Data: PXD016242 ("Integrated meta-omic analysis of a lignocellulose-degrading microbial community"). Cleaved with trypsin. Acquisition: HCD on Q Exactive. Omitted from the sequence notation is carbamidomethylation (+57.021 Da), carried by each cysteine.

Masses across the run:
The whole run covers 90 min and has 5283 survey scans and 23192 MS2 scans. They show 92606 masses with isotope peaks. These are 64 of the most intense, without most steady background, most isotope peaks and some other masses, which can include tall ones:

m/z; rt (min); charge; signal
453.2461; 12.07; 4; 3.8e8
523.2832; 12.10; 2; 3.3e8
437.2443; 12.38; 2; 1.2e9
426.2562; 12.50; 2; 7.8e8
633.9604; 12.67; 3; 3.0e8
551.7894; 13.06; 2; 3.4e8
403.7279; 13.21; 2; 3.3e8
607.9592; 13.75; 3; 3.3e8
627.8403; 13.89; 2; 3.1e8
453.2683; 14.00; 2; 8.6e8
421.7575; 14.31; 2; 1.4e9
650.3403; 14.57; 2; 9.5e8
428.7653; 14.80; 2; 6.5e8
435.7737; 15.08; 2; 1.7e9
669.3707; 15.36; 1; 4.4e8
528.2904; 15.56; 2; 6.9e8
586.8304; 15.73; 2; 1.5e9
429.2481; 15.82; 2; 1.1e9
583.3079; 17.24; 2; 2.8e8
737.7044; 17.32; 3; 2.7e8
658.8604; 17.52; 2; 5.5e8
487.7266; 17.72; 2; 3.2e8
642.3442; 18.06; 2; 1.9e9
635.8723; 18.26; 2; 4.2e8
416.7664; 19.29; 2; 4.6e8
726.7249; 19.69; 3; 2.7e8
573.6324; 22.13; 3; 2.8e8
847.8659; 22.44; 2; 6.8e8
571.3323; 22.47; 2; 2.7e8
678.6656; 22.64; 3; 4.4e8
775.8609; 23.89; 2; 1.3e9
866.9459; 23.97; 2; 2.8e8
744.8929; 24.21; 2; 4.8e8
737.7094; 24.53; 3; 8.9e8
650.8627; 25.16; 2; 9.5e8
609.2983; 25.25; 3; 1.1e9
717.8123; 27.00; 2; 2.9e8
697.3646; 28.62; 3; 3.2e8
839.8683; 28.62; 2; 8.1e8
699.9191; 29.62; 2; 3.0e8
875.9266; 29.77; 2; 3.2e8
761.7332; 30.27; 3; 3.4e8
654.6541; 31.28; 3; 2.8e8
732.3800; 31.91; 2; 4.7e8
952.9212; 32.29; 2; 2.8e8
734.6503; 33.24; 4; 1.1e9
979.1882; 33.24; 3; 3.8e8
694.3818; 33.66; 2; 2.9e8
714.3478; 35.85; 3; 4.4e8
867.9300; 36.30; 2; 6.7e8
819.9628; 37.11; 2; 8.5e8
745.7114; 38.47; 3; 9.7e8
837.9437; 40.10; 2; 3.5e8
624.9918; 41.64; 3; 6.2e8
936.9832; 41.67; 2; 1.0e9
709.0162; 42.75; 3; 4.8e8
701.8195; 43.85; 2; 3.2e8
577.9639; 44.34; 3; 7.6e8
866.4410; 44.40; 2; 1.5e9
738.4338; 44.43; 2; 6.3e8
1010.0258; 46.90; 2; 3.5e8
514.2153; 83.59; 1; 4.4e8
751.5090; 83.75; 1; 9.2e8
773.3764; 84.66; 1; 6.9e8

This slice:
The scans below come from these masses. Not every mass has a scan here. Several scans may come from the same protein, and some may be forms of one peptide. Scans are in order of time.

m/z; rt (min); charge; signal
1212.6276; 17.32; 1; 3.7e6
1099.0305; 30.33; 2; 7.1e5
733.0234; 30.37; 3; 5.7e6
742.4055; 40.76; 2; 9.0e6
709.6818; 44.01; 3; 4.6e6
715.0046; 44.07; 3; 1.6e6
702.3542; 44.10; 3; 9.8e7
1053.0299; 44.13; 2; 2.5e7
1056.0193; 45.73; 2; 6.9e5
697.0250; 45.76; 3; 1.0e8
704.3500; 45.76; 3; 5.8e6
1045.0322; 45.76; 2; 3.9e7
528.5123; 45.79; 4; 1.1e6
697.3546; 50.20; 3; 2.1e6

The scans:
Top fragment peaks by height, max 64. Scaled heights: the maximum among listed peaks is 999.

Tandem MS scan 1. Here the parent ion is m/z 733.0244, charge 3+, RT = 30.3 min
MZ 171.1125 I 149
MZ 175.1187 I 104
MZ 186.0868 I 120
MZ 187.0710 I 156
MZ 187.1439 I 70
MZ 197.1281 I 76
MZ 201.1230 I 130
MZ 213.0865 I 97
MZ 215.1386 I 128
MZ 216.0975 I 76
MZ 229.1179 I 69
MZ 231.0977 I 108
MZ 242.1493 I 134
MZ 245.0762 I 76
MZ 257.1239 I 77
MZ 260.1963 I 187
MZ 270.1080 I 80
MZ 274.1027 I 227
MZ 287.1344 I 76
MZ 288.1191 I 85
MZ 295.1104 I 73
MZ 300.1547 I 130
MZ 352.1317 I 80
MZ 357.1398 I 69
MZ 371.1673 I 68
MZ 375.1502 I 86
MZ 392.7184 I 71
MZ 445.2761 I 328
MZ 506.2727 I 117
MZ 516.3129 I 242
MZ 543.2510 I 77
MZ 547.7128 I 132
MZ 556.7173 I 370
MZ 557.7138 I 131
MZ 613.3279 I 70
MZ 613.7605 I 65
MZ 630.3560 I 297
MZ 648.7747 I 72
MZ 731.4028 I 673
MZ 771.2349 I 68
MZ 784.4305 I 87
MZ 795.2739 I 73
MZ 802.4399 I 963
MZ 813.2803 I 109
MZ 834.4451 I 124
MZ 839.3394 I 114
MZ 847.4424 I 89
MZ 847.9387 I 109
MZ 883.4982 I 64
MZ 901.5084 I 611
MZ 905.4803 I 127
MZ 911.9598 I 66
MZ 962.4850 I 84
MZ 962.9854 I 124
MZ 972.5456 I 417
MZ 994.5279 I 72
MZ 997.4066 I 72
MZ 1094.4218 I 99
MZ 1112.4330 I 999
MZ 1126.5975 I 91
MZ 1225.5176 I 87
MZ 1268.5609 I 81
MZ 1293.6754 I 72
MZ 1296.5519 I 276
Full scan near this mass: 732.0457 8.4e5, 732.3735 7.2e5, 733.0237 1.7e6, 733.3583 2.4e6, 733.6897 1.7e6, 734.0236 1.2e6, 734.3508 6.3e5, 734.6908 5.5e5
Ranked matches:
  SGETEDATIADIAVATNAGQIK, carrying a sodium ion in place of a proton (+21.982 Da) at an undetermined site: 90%
Protein: Enolase (eno, A3DBQ5, Acetivibrio thermocellus)
Peak assignments: internal AV (171.11); internal NA (186.09); internal GE (187.07); internal TI-28 (187.14); internal TI-18 (197.13); internal DI-28 (201.12); internal ET-18 (213.09); internal TI (215.14); internal TN (216.10); internal DI (229.12); internal ET (231.10); internal QI (242.15); internal AGQ (257.12); y2 (260.20); internal GET-18 (270.11); b3 (274.10); internal ATN (287.13); internal GET (288.12); internal IAD (300.15); b4-18 (357.14); internal NAGQ (371.17); b4 (375.15); y8-18^2 (392.72); y4 (445.28); y5 (516.31); y6-17 (613.33); y6 (630.36); y7 (731.40); y8-18 (784.43); b8-18 (795.27); y8 (802.44); b8 (813.28); y17^2 (847.44); y17^2 13C (847.94); y9-18 (883.50); y9 (901.51); y18^2 (911.96); y19^2 (962.49); y19^2 13C (962.99); y10 (972.55); b10 (997.41); b11-18 (1094.42); b11 (1112.43); b12 (1225.52); a13 (1268.56); b13 (1296.55)

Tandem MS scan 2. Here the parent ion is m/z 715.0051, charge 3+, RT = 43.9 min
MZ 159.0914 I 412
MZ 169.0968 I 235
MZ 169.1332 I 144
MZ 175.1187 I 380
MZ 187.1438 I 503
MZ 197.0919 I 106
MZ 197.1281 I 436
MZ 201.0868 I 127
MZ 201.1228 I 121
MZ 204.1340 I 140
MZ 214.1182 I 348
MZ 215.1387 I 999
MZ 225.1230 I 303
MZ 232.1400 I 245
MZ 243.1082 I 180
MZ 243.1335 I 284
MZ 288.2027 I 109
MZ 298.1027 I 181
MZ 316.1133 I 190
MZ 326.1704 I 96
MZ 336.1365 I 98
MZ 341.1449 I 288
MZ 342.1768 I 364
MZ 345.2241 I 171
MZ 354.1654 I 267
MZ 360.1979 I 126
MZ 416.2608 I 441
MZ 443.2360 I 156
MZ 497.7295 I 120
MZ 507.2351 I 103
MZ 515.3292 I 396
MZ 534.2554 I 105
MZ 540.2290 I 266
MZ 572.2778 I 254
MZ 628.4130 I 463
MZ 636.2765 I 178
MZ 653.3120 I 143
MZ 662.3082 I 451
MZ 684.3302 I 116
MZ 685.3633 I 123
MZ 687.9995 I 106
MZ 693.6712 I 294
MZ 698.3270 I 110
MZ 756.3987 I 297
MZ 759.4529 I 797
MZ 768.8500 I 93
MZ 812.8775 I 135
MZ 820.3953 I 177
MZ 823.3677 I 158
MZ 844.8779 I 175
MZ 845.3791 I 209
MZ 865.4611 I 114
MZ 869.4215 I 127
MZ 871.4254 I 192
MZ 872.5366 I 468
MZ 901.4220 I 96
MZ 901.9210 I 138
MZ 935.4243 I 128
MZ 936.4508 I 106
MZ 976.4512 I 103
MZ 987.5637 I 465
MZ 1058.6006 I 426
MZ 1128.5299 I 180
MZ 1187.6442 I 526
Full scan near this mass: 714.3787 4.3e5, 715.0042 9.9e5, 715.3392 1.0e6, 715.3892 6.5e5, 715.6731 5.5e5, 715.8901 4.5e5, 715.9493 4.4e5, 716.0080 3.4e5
Ranked matches:
  VNQIGTLTETLDAIEM(ox)ANR with a calcium ion in place of two protons (+37.947 Da); the site is not settled: 40%
  something else: 60%
Protein: Enolase (eno, A3DBQ5, Acetivibrio thermocellus), if the peptide is right
Peak assignments: y1 (175.12); b2-17 (197.09); b2 (214.12); b3 (342.18); y3 (360.20); y4-64 (443.24); y4 (507.24); y5-64 (572.28); y5 (636.28); y6-64 (685.36); prec-64^3 (693.67); y7-64 (756.40); y15-64^2 (812.88); y7 (820.40); y15^2 (844.88); y15^2 13C (845.38); y16-64^2 (869.42); y8-64 (871.43); y16^2 (901.42); y16^2 13C (901.92); y8 (935.42)

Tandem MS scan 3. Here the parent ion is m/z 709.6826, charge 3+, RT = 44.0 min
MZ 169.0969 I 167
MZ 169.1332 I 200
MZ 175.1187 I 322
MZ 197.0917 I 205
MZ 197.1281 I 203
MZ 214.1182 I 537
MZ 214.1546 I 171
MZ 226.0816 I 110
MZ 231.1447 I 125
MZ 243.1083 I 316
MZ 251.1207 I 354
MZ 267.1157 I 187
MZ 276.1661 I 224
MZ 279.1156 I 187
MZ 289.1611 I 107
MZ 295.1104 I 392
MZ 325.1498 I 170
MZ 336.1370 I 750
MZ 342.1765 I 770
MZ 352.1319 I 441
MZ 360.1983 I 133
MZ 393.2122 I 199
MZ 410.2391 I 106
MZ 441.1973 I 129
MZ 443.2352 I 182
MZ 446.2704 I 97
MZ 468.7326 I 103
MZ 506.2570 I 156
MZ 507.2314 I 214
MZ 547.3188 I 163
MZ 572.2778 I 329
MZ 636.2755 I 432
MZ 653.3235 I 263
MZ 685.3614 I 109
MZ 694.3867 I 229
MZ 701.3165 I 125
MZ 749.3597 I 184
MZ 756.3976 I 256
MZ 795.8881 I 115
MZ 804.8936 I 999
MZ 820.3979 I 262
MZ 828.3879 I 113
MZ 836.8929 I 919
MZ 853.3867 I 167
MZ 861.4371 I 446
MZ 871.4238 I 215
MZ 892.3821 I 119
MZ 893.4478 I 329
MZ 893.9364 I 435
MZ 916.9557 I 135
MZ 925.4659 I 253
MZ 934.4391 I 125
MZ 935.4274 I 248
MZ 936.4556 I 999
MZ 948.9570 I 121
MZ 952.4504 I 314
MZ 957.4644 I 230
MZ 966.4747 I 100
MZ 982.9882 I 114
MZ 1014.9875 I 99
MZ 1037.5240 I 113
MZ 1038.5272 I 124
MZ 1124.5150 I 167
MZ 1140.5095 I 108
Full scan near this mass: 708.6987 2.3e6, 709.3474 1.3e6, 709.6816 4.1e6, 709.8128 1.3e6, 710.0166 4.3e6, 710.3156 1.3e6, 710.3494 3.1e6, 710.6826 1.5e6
Ranked matches:
  VNQIGTLTETLDAIEM(ox)ANR + a sodium ion in place of a proton (+21.982 Da) (site open): 90%
Protein: Enolase (eno, A3DBQ5, Acetivibrio thermocellus)
Peak assignments: y1 (175.12); b2-17 (197.09); b2 (214.12); y2 (289.16); b3-17 (325.15); b3 (342.18); y3 (360.20); y4-64 (443.24); y4 (507.23); y5-64 (572.28); y5 (636.28); y6-64 (685.36); y12^2 (701.32); y6 (749.36); y7-64 (756.40); y15-64^2 (804.89); y7 (820.40); y15-17^2 (828.39); y15^2 (836.89); y8-64 (871.42); y17-64^2 (925.47); y8 (935.43); y17-17^2 (948.96); y17^2 (957.46)

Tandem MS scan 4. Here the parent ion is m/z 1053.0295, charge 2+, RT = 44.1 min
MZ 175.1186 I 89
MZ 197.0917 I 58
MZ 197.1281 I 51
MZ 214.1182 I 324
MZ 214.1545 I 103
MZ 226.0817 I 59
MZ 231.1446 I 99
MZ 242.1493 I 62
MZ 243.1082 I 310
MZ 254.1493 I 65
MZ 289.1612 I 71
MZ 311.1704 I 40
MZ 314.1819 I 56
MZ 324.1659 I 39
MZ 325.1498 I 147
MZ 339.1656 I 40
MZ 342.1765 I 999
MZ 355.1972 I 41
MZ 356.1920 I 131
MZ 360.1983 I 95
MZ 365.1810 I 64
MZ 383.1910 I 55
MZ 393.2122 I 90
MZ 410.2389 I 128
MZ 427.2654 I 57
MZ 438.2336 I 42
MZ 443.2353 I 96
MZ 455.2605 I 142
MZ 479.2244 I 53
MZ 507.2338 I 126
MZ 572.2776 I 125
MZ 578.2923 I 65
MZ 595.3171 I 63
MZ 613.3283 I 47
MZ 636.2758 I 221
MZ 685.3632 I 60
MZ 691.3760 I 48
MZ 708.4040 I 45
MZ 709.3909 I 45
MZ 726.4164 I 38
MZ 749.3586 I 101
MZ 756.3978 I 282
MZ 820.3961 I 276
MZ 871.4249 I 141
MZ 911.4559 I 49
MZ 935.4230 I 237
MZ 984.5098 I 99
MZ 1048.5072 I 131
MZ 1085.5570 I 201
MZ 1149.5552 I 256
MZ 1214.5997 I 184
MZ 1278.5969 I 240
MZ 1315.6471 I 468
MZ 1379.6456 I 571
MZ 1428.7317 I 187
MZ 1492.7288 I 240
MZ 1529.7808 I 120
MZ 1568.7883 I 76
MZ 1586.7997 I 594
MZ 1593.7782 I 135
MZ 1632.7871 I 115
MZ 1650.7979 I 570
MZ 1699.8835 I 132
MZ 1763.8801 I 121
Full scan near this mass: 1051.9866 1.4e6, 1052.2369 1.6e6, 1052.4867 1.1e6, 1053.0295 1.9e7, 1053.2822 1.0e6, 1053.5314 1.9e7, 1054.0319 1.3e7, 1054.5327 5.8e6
Against scan 3, the neutral mass is about 21.98 Da lighter. The peaks in common include that scan's y1, y2, y3, y4, y5, y6, y7 and y8.
Ranked matches:
  VNQIGTLTETLDAIEM(ox)ANR: 99%
Protein: Enolase (eno, A3DBQ5, Acetivibrio thermocellus)
Peak assignments: y1 (175.12); b2-17 (197.09); b2 (214.12); internal QI-28 (214.15); internal QI (242.15); internal NQ (243.11); y2 (289.16); a3 (314.18); b3-18 (324.17); b3-17 (325.15); b3 (342.18); internal NQI (356.19); y3 (360.20); a4 (427.27); b4-17 (438.23); y4-64 (443.24); b4 (455.26); y4 (507.23); y5-64 (572.28); b6-18 (595.32); b6 (613.33); y5 (636.28); y6-64 (685.36); b7-18 (708.40); b7-17 (709.39); b7 (726.42); y6 (749.36); y7-64 (756.40); y7 (820.40); y8-64 (871.42); y8 (935.42); y9-64 (984.51); y9 (1048.51); y10-64 (1085.56); y10 (1149.56); y11-64 (1214.60); y11 (1278.60); y12-64 (1315.65); y12 (1379.65); y13-64 (1428.73); y13 (1492.73); y14-64 (1529.78); y15-64 (1586.80); y14 (1593.78); y15-18 (1632.79); y15 (1650.80); y16-64 (1699.88); y16 (1763.88)

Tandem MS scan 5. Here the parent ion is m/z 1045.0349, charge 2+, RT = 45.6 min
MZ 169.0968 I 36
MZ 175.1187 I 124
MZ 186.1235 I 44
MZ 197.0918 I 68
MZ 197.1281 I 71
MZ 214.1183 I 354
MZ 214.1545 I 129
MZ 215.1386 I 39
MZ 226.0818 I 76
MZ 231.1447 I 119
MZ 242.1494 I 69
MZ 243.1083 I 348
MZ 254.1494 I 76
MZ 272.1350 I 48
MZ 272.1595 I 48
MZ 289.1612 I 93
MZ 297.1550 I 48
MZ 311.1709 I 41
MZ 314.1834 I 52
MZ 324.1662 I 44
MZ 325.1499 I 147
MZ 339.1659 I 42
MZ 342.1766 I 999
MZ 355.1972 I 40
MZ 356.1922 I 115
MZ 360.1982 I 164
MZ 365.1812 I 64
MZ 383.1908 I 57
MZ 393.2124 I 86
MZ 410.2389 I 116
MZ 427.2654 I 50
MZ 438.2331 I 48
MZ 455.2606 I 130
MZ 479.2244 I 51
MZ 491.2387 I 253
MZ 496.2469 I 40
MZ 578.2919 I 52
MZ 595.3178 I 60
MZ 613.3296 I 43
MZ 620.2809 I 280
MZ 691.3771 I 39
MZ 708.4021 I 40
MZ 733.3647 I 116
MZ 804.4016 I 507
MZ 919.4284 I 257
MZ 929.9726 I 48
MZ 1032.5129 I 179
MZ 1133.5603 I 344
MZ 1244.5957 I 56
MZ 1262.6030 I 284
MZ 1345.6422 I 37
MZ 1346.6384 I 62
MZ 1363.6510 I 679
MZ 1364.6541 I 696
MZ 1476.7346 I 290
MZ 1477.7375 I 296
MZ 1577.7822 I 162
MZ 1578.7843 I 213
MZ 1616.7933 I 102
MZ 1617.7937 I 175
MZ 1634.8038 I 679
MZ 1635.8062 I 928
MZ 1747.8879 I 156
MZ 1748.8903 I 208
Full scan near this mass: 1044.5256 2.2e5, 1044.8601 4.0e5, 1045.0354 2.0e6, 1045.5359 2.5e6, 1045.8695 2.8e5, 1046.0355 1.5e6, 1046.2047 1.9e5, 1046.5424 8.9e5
Against scan 4, this peptide measures about 15.99 Da lighter. The peaks in common include scan 4's b2, b3, b4, b6, y1, y2 and y3. Shifted by that mass: scan 4's y4 to 491.24, y5 to 620.28, y6 to 733.36, y7 to 804.40, y8 to 919.43.
Ranked matches:
  VNQIGTLTETLDAIEMANR: 99%
Protein: Enolase (eno, A3DBQ5, Acetivibrio thermocellus)
Peak assignments: y1 (175.12); a2 (186.12); b2-17 (197.09); internal TL-18 (197.13); b2 (214.12); internal QI-28 (214.15); internal TL (215.14); internal QI (242.15); internal NQ (243.11); internal IGT-18 (254.15); y2-17 (272.14); internal IGT (272.16); y2 (289.16); a3 (314.18); b3-18 (324.17); b3-17 (325.15); b3 (342.18); internal NQI (356.19); y3 (360.20); a4 (427.27); b4-17 (438.23); b4 (455.26); y4 (491.24); b6-18 (595.32); b6 (613.33); y5 (620.28); b7-18 (708.40); y6 (733.36); y7 (804.40); y8 (919.43); y9 (1032.51); y10 (1133.56); y11-18 (1244.60); y11 (1262.60); y12-18 (1345.64); y12 (1363.65); y12 13C (1364.65); y13 (1476.73); y13 13C (1477.74); y14 (1577.78); y14 13C (1578.78); y15-18 (1616.79); y15-18 13C (1617.79); y15 (1634.80); y15 13C (1635.81); y16 (1747.89); y16 13C (1748.89)

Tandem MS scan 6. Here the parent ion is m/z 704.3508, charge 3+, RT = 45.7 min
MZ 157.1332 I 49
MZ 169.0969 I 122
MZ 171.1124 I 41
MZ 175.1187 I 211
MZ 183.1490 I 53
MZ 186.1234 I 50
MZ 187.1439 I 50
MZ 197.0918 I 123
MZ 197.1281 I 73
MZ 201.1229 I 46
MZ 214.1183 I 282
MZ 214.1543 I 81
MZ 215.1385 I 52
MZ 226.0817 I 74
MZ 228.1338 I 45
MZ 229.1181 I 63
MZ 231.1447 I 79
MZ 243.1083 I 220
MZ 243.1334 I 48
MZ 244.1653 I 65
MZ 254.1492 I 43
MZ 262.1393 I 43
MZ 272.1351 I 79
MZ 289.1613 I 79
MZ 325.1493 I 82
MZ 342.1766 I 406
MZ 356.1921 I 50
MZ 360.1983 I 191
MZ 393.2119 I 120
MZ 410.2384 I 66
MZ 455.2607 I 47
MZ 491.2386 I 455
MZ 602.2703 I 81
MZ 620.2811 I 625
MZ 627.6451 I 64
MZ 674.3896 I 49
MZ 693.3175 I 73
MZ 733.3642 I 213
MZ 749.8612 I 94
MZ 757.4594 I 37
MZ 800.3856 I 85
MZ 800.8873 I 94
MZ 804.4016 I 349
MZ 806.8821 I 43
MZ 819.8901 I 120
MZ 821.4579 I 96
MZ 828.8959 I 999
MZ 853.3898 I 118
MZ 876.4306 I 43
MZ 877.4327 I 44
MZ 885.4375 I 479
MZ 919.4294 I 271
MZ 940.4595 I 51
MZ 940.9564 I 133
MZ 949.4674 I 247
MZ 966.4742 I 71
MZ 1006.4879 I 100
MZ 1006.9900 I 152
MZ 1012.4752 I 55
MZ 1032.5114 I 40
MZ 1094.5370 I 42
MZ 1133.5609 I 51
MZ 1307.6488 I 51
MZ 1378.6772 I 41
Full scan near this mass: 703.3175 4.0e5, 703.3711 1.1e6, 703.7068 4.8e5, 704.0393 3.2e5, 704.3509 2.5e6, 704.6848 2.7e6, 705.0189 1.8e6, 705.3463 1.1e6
Compared with scan 3, this peptide measures about 16.00 Da lighter. Recurring here: scan 3's b2, b3, y1, y2 and y3. Shifted by that mass: scan 3's y4 to 491.24, y5 to 620.28, y6 to 733.36, y7 to 804.40, y8 to 919.43.
Ranked matches:
  VNQIGTLTETLDAIEMANR, carrying a sodium ion in place of a proton (+21.982 Da) at an undetermined site: 90%
Protein: Enolase (eno, A3DBQ5, Acetivibrio thermocellus)
Peak assignments: internal IG (171.11); y1 (175.12); a2 (186.12); internal TL-28 (187.14); b2-17 (197.09); internal TL-18 (197.13); internal LD-28 (201.12); b2 (214.12); internal TL (215.14); internal LD (229.12); internal NQ (243.11); internal IE (243.13); y2-17 (272.14); y2 (289.16); b3-17 (325.15); b3 (342.18); internal NQI (356.19); y3 (360.20); b4 (455.26); y4 (491.24); y5-18 (602.27); y5 (620.28); y12^2 (693.32); y6 (733.36); y13^2 (749.86); y14^2 (800.39); y14^2 13C (800.89); y7 (804.40); y15-18^2 (819.89); y15^2 (828.90); y16-18^2 (876.43); y16^2 (885.44); y8 (919.43); y17-18^2 (940.46); y17-17^2 (940.96); y17^2 (949.47); y18^2 (1006.49); y18^2 13C (1006.99); y9 (1032.51); y10 (1133.56); b12 (1307.65); b13 (1378.68)

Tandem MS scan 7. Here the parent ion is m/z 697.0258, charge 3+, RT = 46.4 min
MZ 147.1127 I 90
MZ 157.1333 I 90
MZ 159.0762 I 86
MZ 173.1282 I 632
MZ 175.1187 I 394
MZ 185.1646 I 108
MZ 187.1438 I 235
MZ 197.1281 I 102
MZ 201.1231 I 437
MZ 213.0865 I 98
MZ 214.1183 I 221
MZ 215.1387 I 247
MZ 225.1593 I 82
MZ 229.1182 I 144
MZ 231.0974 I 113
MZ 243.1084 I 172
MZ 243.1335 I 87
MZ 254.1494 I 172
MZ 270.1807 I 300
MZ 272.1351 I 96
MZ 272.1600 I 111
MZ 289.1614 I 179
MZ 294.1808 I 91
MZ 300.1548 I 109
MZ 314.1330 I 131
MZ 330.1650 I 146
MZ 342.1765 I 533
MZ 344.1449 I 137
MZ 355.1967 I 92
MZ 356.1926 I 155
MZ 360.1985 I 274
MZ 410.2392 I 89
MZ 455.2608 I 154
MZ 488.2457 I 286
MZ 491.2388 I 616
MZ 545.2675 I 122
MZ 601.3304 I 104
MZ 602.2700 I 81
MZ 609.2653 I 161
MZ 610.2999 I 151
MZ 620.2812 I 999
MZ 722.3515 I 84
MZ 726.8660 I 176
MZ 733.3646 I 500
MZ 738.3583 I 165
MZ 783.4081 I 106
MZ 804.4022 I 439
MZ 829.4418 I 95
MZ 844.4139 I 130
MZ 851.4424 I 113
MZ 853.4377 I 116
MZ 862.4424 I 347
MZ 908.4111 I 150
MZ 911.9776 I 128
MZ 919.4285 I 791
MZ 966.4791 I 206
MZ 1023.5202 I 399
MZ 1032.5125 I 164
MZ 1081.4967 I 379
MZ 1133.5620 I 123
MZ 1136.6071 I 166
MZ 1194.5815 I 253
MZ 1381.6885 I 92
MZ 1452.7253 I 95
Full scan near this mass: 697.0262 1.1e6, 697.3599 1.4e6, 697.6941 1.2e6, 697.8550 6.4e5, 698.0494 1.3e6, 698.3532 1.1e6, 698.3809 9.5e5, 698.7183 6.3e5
Same neutral mass as scan 5, in a different charge state. The peaks in common include scan 5's y3, y4, y5, y6, y7, y8, y9 and y10.
Ranked matches:
  VNQIGTLTETLDAIEMANR: 99%
Protein: Enolase (eno, A3DBQ5, Acetivibrio thermocellus)
Peak assignments: internal GT (159.08); y1 (175.12); internal TL-28 (187.14); internal TL-18 (197.13); internal LD-28 (201.12); internal TE-18 (213.09); b2 (214.12); internal TL (215.14); internal LD (229.12); internal TE (231.10); internal NQ (243.11); internal IE (243.13); internal IGT-18 (254.15); y2-17 (272.14); internal IGT (272.16); y2 (289.16); internal LDA (300.15); internal TLD (330.17); b3 (342.18); internal NQI (356.19); y3 (360.20); b4 (455.26); y4 (491.24); y5-18 (602.27); y5 (620.28); y6 (733.36); y7 (804.40); y8 (919.43); y9 (1032.51); y10 (1133.56)

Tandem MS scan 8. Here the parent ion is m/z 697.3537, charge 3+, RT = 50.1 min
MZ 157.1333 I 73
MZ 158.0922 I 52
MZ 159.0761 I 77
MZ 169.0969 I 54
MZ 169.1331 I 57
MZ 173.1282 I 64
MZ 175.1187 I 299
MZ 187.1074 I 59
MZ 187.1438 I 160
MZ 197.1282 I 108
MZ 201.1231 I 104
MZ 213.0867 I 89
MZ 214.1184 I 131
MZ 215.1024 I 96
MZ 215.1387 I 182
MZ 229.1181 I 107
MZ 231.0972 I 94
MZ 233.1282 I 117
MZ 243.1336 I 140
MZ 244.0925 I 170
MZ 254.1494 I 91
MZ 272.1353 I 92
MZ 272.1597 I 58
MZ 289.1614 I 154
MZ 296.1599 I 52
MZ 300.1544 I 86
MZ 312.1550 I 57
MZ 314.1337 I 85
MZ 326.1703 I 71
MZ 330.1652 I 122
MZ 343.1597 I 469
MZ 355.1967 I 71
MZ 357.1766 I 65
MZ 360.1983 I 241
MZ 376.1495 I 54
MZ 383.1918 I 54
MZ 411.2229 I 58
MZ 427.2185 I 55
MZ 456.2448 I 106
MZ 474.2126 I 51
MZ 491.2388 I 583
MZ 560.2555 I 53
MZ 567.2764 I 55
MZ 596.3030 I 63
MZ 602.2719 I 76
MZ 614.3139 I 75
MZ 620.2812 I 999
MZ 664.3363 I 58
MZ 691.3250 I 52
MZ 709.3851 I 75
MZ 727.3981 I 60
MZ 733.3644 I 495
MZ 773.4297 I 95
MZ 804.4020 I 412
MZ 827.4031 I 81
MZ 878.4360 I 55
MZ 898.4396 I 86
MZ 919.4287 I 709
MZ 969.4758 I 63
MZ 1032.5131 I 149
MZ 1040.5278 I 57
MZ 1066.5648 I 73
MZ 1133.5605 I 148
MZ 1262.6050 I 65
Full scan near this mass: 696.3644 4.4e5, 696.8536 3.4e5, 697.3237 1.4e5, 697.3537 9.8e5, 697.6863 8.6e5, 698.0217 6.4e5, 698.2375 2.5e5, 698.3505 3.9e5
Compared with scan 7, the neutral mass is about 0.98 Da heavier. Recurring here: that scan's y3, y4, y5, y6, y7, y8, y9 and y10. Shifted by that mass: scan 7's b3 to 343.16, b4 to 456.24.
Ranked matches:
  VNQ(deam)IGTLTETLDAIEMANR: 70%
  VN(deam)QIGTLTETLDAIEMANR: 25%
Positional isomers that this scan does not fully resolve.
Protein: Enolase (eno, A3DBQ5, Acetivibrio thermocellus)
Peak assignments for the leading candidate: y1-17 (158.09); internal GT (159.08); y1 (175.12); internal TL-28 (187.14); internal TL-18 (197.13); internal LD-28 (201.12); internal TE-18 (213.09); b2 (214.12); internal TL (215.14); internal LD (229.12); internal TE (231.10); internal Q(deam)I (243.13); internal NQ(deam) (244.09); internal IGT-18 (254.15); y2-17 (272.14); internal IGT (272.16); y2 (289.16); internal Q(deam)IG (300.15); internal TLD-18 (312.16); internal TLD (330.17); b3 (343.16); internal NQ(deam)I (357.18); y3 (360.20); b4 (456.24); y4-17 (474.21); y4 (491.24); b6-18 (596.30); y5-18 (602.27); b6 (614.31); y5 (620.28); b7-18 (709.39); b7 (727.40); y6 (733.36); y7 (804.40); y8 (919.43); y9 (1032.51); b10-18 (1040.53); y10 (1133.56); y11 (1262.61)

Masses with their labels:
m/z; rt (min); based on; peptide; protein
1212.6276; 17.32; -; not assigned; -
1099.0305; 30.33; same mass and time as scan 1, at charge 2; SGETEDATIADIAVATNAGQIK + a sodium ion in place of a proton (+21.982 Da) (site open); eno
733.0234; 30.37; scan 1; SGETEDATIADIAVATNAGQIK with a sodium ion in place of a proton (+21.982 Da); the site is not settled; eno
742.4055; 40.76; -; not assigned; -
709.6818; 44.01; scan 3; VNQIGTLTETLDAIEM(ox)ANR plus a sodium ion in place of a proton (+21.982 Da), site not determined; eno
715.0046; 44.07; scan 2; VNQIGTLTETLDAIEM(ox)ANR + a calcium ion in place of two protons (+37.947 Da) (site open) (only a guess); eno, if the peptide is right
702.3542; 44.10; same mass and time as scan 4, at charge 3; VNQIGTLTETLDAIEM(ox)ANR; eno
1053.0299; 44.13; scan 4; VNQIGTLTETLDAIEM(ox)ANR; eno
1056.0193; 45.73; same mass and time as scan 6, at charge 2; VNQIGTLTETLDAIEMANR + a sodium ion in place of a proton (+21.982 Da) (site open); eno
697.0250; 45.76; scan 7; VNQIGTLTETLDAIEMANR; eno
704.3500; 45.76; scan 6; VNQIGTLTETLDAIEMANR + a sodium ion in place of a proton (+21.982 Da) (site open); eno
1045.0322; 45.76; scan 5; VNQIGTLTETLDAIEMANR; eno
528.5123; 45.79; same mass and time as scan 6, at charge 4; VNQIGTLTETLDAIEMANR, carrying a sodium ion in place of a proton (+21.982 Da) at an undetermined site; eno
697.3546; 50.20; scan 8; VNQ(deam)IGTLTETLDAIEMANR (site uncertain); eno

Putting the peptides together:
- Scans 1, 3, 4, 5, 6, 7 and 8: 2 peptides of Enolase (eno, A3DBQ5, Acetivibrio thermocellus). These scans cover residues 342-360 and 371-392 of its 433 residues. Scan 2 may belong here too.